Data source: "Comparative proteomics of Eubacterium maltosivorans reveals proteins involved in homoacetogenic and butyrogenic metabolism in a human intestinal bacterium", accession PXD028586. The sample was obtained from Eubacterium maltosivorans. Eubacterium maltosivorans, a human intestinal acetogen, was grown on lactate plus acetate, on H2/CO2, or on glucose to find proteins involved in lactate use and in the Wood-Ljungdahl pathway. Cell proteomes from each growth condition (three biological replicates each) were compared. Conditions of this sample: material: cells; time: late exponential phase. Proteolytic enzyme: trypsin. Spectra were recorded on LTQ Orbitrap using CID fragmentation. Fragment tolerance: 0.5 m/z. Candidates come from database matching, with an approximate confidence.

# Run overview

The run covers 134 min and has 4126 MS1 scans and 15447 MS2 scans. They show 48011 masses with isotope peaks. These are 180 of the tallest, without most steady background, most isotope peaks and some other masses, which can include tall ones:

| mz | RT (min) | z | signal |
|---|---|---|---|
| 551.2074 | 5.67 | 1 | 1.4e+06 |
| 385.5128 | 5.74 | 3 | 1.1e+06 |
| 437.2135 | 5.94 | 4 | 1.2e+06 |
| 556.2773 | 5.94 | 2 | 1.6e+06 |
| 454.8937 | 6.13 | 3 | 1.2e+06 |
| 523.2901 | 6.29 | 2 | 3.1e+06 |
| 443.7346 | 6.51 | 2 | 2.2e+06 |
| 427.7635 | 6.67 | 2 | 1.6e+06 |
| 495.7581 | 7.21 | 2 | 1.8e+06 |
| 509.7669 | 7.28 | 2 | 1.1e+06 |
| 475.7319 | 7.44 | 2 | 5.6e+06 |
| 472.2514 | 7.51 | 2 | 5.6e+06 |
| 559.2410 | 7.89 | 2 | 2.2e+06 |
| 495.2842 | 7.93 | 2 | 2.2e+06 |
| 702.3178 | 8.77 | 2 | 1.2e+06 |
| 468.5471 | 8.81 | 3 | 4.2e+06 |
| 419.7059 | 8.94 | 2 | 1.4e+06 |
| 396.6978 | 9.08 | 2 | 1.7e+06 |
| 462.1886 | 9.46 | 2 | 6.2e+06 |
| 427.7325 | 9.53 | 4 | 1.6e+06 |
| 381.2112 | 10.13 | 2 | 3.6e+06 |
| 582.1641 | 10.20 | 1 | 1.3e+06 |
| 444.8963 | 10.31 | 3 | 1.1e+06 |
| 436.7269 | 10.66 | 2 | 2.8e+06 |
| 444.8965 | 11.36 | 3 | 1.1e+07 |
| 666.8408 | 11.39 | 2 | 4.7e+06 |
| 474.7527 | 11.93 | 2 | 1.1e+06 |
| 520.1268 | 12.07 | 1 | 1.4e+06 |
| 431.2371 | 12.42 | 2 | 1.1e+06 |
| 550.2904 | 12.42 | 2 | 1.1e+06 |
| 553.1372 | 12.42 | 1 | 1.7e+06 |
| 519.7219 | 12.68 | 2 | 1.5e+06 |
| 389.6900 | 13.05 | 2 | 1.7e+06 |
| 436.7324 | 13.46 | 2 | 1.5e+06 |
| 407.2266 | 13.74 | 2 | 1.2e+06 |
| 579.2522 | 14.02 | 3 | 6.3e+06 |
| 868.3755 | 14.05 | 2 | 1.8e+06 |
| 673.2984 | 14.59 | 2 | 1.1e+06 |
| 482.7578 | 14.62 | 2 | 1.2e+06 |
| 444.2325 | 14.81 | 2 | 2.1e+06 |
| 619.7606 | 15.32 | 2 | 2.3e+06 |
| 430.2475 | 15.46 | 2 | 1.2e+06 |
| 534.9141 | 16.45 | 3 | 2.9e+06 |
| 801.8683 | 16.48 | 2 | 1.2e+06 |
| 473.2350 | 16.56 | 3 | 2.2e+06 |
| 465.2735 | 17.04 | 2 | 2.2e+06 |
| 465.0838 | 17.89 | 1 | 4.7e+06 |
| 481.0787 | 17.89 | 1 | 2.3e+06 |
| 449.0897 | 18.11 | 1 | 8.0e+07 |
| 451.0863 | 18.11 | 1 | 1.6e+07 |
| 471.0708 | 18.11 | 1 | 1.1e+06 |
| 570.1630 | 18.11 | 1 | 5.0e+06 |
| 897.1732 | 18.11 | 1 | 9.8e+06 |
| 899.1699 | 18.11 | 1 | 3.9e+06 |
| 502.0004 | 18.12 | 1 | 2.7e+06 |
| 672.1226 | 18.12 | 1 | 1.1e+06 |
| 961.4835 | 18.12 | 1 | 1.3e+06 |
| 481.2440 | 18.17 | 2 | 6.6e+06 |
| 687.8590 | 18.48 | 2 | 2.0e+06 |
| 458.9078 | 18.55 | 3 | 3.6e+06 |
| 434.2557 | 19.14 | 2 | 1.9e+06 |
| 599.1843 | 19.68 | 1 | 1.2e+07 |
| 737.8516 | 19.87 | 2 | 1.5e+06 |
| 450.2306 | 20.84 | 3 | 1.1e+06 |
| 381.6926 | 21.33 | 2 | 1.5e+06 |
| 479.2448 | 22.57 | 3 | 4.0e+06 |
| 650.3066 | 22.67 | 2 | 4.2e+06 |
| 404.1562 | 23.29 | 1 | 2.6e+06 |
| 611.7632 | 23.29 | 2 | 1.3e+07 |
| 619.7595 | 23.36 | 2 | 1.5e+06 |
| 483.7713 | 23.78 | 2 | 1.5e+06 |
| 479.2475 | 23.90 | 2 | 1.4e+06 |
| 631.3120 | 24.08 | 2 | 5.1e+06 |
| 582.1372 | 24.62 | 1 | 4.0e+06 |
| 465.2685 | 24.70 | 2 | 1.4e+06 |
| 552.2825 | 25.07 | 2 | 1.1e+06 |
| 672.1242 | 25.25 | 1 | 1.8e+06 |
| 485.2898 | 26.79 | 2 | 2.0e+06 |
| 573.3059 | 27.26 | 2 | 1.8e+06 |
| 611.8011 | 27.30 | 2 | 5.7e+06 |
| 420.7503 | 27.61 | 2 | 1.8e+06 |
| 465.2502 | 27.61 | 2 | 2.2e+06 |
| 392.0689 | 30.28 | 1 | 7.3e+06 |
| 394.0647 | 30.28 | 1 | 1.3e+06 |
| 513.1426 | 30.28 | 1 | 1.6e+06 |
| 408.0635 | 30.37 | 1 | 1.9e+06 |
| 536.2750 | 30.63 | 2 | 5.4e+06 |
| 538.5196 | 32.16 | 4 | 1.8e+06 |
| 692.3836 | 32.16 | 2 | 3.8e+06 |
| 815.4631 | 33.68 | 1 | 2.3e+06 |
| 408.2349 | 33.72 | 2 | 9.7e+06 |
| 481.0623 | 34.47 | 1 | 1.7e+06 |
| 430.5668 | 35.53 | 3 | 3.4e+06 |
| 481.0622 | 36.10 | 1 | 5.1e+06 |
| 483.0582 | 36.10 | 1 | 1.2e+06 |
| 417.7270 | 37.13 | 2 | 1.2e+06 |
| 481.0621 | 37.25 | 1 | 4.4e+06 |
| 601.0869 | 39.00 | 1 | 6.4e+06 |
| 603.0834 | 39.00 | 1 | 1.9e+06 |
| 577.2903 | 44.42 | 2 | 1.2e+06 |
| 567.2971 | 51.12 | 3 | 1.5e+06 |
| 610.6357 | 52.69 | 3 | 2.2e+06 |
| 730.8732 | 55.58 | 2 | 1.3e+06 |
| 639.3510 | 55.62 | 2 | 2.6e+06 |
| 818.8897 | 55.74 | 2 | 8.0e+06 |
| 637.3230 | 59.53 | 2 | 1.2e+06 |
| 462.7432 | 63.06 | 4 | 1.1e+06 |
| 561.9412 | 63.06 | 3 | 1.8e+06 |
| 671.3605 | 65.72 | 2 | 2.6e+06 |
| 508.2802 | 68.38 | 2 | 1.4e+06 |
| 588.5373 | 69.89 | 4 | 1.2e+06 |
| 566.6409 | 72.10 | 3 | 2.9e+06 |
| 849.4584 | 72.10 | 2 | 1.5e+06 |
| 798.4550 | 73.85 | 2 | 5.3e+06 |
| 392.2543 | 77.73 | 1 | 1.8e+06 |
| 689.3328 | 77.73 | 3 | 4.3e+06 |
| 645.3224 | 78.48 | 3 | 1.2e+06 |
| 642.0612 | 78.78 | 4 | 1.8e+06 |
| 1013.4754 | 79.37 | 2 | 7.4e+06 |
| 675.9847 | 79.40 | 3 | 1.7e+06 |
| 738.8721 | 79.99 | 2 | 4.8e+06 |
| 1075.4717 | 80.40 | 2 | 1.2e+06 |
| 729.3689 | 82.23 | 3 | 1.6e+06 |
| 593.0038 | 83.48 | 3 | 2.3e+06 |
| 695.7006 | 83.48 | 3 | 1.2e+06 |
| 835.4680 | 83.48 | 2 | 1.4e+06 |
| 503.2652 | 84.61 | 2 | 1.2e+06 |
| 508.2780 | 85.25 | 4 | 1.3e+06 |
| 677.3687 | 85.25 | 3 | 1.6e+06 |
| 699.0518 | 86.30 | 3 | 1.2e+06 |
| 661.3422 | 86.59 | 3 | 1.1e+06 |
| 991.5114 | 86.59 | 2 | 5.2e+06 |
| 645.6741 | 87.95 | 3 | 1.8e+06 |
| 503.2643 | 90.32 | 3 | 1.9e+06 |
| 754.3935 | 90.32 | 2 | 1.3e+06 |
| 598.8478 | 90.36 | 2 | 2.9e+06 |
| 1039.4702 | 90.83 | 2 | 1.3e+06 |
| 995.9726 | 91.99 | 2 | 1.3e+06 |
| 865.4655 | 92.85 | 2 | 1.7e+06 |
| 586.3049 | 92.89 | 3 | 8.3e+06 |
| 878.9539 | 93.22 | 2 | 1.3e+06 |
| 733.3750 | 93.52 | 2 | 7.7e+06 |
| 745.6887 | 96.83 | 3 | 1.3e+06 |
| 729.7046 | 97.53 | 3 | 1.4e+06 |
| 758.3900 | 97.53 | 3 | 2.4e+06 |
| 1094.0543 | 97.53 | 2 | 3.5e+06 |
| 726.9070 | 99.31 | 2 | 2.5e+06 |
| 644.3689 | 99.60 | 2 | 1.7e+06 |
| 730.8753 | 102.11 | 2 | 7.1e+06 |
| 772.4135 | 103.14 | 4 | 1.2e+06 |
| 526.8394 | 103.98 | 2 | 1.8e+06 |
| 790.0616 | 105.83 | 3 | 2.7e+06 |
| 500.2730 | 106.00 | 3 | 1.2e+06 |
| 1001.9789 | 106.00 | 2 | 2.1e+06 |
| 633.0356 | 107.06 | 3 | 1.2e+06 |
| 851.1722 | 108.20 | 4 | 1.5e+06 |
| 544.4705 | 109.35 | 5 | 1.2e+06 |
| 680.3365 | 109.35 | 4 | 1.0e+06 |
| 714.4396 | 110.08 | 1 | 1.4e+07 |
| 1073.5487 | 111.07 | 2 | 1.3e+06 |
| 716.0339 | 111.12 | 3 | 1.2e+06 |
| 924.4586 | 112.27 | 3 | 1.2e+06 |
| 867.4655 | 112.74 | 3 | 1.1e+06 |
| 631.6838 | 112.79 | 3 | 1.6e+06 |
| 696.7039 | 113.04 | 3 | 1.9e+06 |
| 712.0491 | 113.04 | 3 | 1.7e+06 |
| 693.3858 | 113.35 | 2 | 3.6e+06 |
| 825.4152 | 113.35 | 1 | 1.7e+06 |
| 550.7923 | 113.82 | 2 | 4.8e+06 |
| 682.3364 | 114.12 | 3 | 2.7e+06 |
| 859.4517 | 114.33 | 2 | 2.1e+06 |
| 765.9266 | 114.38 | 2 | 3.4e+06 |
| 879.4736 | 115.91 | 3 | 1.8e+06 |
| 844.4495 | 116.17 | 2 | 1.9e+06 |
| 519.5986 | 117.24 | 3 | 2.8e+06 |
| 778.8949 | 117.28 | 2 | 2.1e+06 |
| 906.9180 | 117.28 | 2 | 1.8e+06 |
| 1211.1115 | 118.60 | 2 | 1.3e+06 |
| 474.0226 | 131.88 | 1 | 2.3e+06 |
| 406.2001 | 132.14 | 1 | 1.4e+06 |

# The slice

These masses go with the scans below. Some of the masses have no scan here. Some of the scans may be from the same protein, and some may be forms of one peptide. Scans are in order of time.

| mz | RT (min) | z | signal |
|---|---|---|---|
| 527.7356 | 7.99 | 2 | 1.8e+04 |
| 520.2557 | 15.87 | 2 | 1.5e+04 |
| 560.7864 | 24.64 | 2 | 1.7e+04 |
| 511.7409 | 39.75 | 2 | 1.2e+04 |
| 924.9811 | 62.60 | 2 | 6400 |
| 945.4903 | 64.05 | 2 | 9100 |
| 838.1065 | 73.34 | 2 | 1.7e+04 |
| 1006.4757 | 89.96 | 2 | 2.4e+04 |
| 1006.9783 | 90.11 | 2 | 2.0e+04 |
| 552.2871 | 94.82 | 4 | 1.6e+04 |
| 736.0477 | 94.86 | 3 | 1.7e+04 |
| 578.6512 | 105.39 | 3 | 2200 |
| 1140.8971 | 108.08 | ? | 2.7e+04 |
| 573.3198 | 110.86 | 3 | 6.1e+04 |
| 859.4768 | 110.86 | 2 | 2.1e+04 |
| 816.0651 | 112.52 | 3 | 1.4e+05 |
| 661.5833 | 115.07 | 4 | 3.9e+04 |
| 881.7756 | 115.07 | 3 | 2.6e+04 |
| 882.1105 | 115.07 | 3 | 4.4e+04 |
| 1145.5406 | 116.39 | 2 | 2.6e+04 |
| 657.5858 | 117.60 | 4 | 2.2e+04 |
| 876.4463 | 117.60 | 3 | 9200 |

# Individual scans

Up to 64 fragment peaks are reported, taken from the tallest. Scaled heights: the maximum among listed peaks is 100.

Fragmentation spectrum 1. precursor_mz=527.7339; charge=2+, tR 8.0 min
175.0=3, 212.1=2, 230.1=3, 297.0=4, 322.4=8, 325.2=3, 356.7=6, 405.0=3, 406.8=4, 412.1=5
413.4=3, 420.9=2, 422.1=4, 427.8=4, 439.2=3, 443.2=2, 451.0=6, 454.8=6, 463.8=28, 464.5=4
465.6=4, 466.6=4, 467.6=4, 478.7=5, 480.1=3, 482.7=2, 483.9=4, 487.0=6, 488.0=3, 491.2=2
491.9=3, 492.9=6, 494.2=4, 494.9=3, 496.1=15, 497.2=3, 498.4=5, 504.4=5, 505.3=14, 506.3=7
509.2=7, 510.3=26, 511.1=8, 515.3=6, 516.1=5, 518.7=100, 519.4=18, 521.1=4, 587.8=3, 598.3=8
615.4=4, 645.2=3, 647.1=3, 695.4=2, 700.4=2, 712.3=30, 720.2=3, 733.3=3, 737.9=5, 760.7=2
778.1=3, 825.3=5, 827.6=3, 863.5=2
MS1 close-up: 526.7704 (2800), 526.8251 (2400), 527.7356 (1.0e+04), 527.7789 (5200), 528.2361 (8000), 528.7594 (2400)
Fragment annotation:
175.0: y1
212.1: b3-H2O
230.1: b3
325.2: b4-H2O
439.2: b5-H2O
463.8: y7^2+
518.7: parent-H2O^2+
598.3: y4
712.3: y5
733.3: b7
Candidate sequences:
1. GATLNM[Oxidation]EM[Oxidation]R: confident, 99%

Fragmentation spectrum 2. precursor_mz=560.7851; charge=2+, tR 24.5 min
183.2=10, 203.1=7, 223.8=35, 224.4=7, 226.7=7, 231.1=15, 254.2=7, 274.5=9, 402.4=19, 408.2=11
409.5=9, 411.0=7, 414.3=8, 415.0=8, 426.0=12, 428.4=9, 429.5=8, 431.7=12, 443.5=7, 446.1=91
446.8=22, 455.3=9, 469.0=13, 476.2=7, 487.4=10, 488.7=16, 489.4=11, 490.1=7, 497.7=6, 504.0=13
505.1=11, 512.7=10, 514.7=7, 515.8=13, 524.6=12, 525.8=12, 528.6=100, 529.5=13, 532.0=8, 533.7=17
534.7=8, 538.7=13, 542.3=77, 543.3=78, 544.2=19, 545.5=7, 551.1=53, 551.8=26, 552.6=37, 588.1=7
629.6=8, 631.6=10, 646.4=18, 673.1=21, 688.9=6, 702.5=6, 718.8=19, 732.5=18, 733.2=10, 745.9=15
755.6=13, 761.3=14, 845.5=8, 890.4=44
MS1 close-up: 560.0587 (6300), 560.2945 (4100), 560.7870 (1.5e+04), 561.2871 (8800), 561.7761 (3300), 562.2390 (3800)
Fragment annotation:
203.1: a2
231.1: b2
402.4: y3
446.1: y7^2+
551.8: parent-H2O^2+
552.6: parent-NH3^2+
588.1: b5-H2O
646.4: y5
761.3: y6
890.4: y7
Candidate sequences:
1. TEEDMIKVR: confident, 99%

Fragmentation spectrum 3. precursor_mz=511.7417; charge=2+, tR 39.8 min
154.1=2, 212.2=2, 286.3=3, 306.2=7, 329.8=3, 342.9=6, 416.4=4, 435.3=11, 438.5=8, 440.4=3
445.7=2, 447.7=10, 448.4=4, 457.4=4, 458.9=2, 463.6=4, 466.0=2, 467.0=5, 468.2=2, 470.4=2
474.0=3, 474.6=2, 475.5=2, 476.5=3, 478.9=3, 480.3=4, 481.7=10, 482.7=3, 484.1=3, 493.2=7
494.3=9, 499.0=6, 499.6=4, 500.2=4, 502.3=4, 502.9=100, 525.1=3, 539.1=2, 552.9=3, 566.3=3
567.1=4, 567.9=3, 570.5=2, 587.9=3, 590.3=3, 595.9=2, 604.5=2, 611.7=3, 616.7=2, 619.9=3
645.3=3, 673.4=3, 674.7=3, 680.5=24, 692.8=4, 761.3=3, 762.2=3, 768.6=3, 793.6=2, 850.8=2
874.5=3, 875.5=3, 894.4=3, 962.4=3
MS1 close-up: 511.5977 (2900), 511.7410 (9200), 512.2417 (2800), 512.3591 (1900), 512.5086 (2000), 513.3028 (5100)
Compared with scan 1, this peptide measures about 31.98 Da lighter. Shifted by that mass, divided by the ion's charge: that scan's y4 to 566.3, y5 to 680.5, y7^2+ to 447.7.
Fragment annotation:
212.2: b3-H2O
306.2: y2
435.3: y3
447.7: y7^2+
457.4: b5
502.9: parent-H2O^2+
566.3: y4
680.5: y5
793.6: y6
Candidate sequences:
1. GATLNMEMR: confident, 99%

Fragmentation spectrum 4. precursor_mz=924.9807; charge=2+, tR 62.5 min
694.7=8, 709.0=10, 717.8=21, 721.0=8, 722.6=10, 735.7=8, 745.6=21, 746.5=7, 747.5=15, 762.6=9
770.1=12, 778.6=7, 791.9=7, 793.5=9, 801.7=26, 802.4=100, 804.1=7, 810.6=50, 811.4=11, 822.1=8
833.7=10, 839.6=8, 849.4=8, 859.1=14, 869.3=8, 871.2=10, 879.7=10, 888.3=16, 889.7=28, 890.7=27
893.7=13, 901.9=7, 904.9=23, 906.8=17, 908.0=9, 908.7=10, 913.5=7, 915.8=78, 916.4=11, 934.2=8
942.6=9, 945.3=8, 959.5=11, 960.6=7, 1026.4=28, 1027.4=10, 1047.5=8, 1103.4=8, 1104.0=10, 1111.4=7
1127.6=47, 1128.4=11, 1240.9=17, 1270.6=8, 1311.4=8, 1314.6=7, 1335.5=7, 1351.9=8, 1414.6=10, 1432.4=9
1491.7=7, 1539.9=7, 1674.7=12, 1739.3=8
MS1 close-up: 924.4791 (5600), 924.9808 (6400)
Fragment annotation: nothing assigned
Candidate sequences: no confident match

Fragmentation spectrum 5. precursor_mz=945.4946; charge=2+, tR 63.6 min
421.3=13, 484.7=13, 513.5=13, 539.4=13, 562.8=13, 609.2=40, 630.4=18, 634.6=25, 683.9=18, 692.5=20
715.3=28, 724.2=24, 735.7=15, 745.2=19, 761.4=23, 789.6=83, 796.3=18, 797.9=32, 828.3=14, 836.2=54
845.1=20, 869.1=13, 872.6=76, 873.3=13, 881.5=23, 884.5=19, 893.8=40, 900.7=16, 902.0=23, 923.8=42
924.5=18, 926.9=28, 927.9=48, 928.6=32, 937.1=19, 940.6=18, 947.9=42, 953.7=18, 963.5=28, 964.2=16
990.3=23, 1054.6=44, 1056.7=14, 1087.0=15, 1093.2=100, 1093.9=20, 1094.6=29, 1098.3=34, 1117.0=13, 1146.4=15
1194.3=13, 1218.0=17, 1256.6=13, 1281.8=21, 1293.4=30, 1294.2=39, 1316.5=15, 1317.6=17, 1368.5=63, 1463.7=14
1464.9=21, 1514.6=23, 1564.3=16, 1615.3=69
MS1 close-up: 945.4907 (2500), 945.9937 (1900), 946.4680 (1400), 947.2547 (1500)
Fragment annotation:
484.7: b5
634.6: y5
797.9: b8
1093.9: y9
1463.7: y13
1615.3: b15
Candidate sequences:
1. LAEIGLSLSQEDEKTKE: fairly confident, 90%

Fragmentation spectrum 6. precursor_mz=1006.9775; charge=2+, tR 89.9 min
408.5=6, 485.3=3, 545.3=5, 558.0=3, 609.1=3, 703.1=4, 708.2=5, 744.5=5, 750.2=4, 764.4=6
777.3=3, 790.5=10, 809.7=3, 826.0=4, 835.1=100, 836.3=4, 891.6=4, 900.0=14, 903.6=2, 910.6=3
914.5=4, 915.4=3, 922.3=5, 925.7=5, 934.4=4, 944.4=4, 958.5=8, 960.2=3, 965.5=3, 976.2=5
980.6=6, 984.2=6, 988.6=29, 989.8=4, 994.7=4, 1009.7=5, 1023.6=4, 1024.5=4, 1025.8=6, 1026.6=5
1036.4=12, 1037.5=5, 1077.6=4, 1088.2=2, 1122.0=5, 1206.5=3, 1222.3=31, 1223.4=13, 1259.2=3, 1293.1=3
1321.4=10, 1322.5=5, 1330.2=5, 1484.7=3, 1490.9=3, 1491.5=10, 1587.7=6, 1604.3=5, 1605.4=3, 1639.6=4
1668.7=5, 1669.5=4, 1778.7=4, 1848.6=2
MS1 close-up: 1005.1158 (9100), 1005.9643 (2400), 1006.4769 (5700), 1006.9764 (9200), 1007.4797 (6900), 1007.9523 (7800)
Fragment annotation:
790.5: b7
835.1: y14^2+
900.0: y15^2+
958.5: b8-H2O
1206.5: y10-NH3
1587.7: b14-H2O
Candidate sequences:
1. TLEPSYVWNSN[Deamidated]EALC[Propionamide]SK: leaning, 75%
2. TLEPSYVWNSNEALC[Propionamide]SK selected as M+1: doubtful, 10%
Deamidation and a 13C precursor both add about 1 Da.

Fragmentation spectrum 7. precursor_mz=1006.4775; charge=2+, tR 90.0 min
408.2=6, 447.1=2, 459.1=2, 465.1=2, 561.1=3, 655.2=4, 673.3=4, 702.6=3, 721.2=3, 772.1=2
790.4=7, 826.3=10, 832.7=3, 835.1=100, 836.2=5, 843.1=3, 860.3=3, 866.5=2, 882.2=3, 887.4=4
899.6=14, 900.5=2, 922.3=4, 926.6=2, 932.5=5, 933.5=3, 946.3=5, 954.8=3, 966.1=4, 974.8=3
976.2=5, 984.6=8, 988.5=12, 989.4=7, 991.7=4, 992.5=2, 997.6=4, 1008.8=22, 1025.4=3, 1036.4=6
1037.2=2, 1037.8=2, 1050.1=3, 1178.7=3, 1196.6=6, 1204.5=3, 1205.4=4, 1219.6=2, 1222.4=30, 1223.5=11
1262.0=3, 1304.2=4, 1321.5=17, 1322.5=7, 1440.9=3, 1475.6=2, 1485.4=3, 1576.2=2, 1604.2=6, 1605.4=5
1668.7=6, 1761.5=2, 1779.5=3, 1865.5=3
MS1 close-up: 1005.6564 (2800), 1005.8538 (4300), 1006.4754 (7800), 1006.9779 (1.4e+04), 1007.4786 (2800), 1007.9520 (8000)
Fragment annotation:
408.2: y3
673.3: b6-H2O
721.2: y6
790.4: b7
826.3: y14-H2O^2+ or y14-NH3^2+
835.1: y7 or y14^2+
899.6: y15^2+
922.3: y8
976.2: b8
1036.4: y9
1204.5: y10-H2O
1205.4: y10-NH3
1222.4: y10
1223.5: y10 13C
1321.5: y11
1322.5: y11 13C
1668.7: y14
Candidate sequences:
1. TLEPSYVWNSNEALC[Propionamide]SK: confident, 99%

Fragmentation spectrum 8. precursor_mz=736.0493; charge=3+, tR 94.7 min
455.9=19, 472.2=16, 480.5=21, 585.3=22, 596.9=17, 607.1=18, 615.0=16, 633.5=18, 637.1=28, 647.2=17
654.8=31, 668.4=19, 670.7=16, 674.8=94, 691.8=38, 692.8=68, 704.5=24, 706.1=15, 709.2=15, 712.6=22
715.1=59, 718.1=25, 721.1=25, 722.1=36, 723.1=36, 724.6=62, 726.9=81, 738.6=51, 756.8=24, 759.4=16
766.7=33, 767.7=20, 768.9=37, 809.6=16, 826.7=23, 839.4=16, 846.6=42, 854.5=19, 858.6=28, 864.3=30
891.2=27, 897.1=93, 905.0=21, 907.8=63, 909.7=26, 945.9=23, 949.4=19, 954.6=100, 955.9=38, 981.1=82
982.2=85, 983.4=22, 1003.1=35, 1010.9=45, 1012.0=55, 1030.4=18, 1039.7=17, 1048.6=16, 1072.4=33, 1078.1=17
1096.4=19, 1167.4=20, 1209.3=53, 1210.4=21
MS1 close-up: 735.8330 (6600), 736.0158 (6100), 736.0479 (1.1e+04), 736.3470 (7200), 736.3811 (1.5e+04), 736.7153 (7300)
Fragment annotation:
668.4: y11^2+
722.1: b13^2+
846.6: y14^2+
897.1: y15^2+
954.6: y16^2+
1010.9: y17^2+
1030.4: b18^2+
Candidate sequences:
1. ANIDTVEKLTQKTEEDMIK: fairly confident, 90%

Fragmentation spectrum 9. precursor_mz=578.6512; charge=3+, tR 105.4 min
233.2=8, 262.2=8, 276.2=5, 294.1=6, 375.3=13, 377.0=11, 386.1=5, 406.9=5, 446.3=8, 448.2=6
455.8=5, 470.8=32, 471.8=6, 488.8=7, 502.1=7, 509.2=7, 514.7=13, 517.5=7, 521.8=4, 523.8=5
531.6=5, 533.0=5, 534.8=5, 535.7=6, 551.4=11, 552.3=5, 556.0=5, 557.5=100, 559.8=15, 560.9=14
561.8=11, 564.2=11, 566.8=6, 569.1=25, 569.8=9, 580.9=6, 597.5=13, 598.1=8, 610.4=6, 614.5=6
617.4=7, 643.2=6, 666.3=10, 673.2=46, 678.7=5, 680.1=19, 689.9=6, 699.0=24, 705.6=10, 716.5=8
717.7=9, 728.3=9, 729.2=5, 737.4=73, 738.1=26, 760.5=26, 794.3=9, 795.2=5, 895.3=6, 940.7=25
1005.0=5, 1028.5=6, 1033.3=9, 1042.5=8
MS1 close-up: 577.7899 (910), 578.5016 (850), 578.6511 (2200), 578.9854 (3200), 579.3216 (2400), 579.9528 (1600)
Fragment annotation:
233.2: a2
276.2: y2
375.3: y3
446.3: b7^2+
470.8: y8^2+
534.8: y9^2+
559.8: b9^2+
617.4: y5
666.3: b5
673.2: y11^2+
737.4: y12^2+
940.7: y8
Candidate sequences:
1. M[Oxidation]IEFEKPIIEIVEK: confident, 99%

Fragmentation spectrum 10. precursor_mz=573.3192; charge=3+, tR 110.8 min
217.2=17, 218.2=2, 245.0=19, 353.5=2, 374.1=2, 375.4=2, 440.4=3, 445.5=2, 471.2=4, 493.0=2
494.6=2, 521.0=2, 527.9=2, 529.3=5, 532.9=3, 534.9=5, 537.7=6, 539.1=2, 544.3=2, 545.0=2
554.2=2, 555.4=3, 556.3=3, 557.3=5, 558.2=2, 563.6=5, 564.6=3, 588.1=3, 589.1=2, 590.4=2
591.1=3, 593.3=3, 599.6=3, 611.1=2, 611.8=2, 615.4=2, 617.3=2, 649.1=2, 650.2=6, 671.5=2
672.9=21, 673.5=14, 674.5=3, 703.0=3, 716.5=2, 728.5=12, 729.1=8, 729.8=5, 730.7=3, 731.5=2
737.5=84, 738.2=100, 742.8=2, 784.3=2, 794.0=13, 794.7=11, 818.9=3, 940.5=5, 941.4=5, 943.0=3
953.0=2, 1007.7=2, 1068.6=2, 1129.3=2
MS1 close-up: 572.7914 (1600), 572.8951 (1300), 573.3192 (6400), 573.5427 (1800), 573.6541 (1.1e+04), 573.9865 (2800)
Compared with scan 9, the neutral mass is about 16.00 Da lighter. Shared peaks include scan 9's y5, y8, y9^2+ and y12^2+. Shifted by that mass: that scan's b5 to 650.2.
Fragment annotation:
217.2: a2
245.0: b2
374.1: b3
521.0: b4
534.9: y9^2+
617.3: y5
650.2: b5
728.5: y12-H2O^2+
737.5: y12^2+
794.0: y13^2+
940.5: y8
1068.6: y9
Candidate sequences:
1. MIEFEKPIIEIVEK: confident, 99%

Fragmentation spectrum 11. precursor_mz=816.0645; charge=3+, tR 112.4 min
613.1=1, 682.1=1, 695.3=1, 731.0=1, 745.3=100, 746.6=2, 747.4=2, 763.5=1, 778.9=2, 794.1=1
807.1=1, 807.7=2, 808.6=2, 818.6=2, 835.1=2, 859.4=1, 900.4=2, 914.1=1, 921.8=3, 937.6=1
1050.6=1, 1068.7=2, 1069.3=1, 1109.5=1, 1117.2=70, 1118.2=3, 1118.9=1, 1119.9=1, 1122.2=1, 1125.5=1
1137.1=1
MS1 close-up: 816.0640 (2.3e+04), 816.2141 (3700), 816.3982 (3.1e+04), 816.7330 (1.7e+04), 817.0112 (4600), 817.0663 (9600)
Fragment annotation:
745.3: y19^3+
900.4: y8-NH3
921.8: y16^2+
1068.7: y18^2+
1117.2: y19^2+
Candidate sequences:
1. NVPFFSDEDVYSETLGETIKR: tentative, 60%

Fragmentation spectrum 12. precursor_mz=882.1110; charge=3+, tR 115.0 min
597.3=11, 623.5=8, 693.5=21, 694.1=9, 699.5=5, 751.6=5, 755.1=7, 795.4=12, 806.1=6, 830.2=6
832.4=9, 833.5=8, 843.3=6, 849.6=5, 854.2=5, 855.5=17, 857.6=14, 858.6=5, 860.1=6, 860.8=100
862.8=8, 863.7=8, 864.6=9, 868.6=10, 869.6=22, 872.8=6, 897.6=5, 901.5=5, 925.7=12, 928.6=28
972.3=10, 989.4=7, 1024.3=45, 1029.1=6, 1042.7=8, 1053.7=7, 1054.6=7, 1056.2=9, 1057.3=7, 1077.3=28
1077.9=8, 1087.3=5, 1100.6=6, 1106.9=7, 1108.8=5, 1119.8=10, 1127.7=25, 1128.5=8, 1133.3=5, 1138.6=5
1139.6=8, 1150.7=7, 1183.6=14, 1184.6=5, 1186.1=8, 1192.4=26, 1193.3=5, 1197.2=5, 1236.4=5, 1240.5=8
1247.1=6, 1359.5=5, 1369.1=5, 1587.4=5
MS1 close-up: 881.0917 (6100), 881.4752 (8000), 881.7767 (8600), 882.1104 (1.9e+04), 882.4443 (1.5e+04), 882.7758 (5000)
Fragment annotation:
597.3: y5
699.5: y12^2+
795.4: y20^3+
925.7: y16^2+
928.6: y8
1024.3: b17^2+
1100.6: b9-NH3
1127.7: y19^2+
1192.4: y20^2+
Candidate sequences:
1. M[Oxidation]IEFEKPIIEIVEKSEDETYGK selected as M+1: confident, 99%

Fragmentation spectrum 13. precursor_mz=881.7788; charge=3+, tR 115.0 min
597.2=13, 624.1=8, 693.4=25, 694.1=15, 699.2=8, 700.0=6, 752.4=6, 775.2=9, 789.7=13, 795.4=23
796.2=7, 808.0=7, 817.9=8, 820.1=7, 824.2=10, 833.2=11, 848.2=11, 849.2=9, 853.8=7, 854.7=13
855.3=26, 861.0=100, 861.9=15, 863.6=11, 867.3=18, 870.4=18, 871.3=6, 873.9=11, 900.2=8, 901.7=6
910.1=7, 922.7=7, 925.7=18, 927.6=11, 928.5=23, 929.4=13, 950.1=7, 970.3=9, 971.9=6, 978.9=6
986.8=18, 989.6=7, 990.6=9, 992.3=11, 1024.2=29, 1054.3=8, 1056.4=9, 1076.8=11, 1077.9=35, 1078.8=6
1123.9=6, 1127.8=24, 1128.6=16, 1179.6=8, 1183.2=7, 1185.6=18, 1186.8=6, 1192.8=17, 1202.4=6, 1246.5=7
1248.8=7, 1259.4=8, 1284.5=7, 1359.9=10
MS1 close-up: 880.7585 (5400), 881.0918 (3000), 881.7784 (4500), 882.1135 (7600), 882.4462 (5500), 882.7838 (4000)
Relative to scan 9, this peptide measures about 909.38 Da heavier. Moved by the same mass, divided by the ion's charge: scan 9's y2 to 1185.6 (y10 here), y8^2+ to 925.7 (y16^2+ here), y9^2+ to 989.6 (y17^2+ here), y11^2+ to 1127.8 (y19^2+ here).
Fragment annotation:
597.2: y5
624.1: b10^2+
795.4: y20^3+
833.2: y21^3+ or b21^3+
925.7: y16^2+
928.5: y8
929.4: y8 13C
989.6: y17^2+
1024.2: b17^2+
1054.3: y18^2+
1056.4: y9
1127.8: y19^2+
1183.2: y20-H2O^2+
1185.6: y10
1186.8: y10 13C
1248.8: y21^2+
1359.9: b11
Candidate sequences:
1. M[Oxidation]IEFEKPIIEIVEKSEDETYGK: confident, 99%

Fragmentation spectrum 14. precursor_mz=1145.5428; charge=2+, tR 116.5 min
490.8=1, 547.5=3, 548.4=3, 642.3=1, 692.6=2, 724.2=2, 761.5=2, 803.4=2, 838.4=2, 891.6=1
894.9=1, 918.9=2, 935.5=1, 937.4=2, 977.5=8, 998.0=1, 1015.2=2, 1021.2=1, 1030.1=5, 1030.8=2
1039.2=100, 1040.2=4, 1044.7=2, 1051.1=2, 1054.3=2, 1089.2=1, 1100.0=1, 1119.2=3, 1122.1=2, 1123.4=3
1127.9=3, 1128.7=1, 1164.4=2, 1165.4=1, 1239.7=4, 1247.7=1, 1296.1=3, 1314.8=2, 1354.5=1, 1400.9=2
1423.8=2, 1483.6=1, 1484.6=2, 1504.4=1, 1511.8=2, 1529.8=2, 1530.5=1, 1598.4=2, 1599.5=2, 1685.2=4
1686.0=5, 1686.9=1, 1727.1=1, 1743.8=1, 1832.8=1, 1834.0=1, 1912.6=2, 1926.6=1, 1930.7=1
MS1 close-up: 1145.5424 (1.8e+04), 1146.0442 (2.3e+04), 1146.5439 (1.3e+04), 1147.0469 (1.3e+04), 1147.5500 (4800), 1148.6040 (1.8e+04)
Fragment annotation:
547.5: y5
977.5: y9
1030.1: y18-H2O^2+
1039.2: y18^2+
1239.7: y11
1511.8: b13-H2O
1529.8: b13
1686.0: y15
1686.9: y15 13C
Candidate sequences:
1. NVPFFSDEDVYSETLGETIK: confident, 99%

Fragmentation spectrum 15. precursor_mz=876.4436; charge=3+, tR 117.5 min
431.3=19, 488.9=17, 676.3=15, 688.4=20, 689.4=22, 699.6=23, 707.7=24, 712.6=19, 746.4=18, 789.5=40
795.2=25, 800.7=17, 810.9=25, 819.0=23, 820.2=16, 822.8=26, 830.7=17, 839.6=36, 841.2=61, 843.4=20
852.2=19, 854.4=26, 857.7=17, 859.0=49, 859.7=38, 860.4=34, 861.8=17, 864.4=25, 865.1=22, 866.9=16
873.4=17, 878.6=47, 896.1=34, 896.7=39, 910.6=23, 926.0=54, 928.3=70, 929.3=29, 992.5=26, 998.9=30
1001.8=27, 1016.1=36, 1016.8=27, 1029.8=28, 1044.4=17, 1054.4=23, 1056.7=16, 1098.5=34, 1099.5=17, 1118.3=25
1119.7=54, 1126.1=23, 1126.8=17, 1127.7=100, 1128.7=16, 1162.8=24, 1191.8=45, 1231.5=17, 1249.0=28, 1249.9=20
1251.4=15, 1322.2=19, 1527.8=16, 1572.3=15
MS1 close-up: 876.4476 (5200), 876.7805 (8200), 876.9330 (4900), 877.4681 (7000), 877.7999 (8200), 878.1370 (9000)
Against scan 13, this peptide measures about 16.01 Da lighter. Recurring here: that scan's y8, y9, y18^2+, y19^2+ and y21^2+. Moved by the same mass, divided by the ion's charge: scan 13's b17^2+ to 1016.1.
Fragment annotation:
699.6: y12^2+
841.2: y7
928.3: y8
929.3: y8 13C
1016.1: b17^2+
1054.4: y18^2+
1056.7: y9
1127.7: y19^2+
1249.0: y21^2+
Candidate sequences:
1. MIEFEKPIIEIVEKSEDETYGK: confident, 99%

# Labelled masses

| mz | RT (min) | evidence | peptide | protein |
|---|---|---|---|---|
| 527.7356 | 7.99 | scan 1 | GATLNM[Oxidation]EM[Oxidation]R | rpoA |
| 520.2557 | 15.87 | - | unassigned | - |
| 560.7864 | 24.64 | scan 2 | TEEDMIKVR | rpoA |
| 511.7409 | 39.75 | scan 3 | GATLNMEMR | rpoA |
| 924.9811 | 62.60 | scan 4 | unassigned | - |
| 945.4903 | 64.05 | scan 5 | LAEIGLSLSQEDEKTKE | rpoA |
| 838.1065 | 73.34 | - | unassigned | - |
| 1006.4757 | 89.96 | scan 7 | TLEPSYVWNSNEALC[Propionamide]SK | Dihydrodipicolinate reductase (A0A4P9C3A1) |
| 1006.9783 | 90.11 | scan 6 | TLEPSYVWNSN[Deamidated]EALC[Propionamide]SK (uncertain) | Dihydrodipicolinate reductase (A0A4P9C3A1) |
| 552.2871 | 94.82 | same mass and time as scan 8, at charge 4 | ANIDTVEKLTQKTEEDMIK | rpoA |
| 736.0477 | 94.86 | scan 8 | ANIDTVEKLTQKTEEDMIK | rpoA |
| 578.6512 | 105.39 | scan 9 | M[Oxidation]IEFEKPIIEIVEK | rpoA |
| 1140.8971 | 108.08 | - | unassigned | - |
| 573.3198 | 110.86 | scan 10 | MIEFEKPIIEIVEK | rpoA |
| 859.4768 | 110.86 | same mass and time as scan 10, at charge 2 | MIEFEKPIIEIVEK | rpoA |
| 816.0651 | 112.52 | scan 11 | NVPFFSDEDVYSETLGETIKR (uncertain) | Dihydrodipicolinate reductase (A0A4P9C3A1), if the peptide is right |
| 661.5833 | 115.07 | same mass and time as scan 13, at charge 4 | M[Oxidation]IEFEKPIIEIVEKSEDETYGK | rpoA |
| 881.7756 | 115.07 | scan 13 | M[Oxidation]IEFEKPIIEIVEKSEDETYGK | rpoA |
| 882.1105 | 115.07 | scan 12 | M[Oxidation]IEFEKPIIEIVEKSEDETYGK selected as M+1 | rpoA |
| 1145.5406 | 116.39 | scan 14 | NVPFFSDEDVYSETLGETIK | Dihydrodipicolinate reductase (A0A4P9C3A1) |
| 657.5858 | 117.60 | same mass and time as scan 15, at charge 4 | MIEFEKPIIEIVEKSEDETYGK | rpoA |
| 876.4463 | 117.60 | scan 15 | MIEFEKPIIEIVEKSEDETYGK | rpoA |

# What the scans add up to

- Scans 1, 2, 3, 5, 8, 9, 10, 12, 13 and 15: 6 peptides of DNA-directed RNA polymerase subunit alpha (rpoA, A0A4P9CA72). These scans cover residues 1-22, 133-141, 269-289 and 303-319 of its 319 residues.
- Scans 6, 7 and 14: 2 peptides of Dihydrodipicolinate reductase (CPZ25_000470, A0A4P9C3A1). These scans cover residues 197-213 and 225-244 of its 347 residues. Scan 11 may belong here too.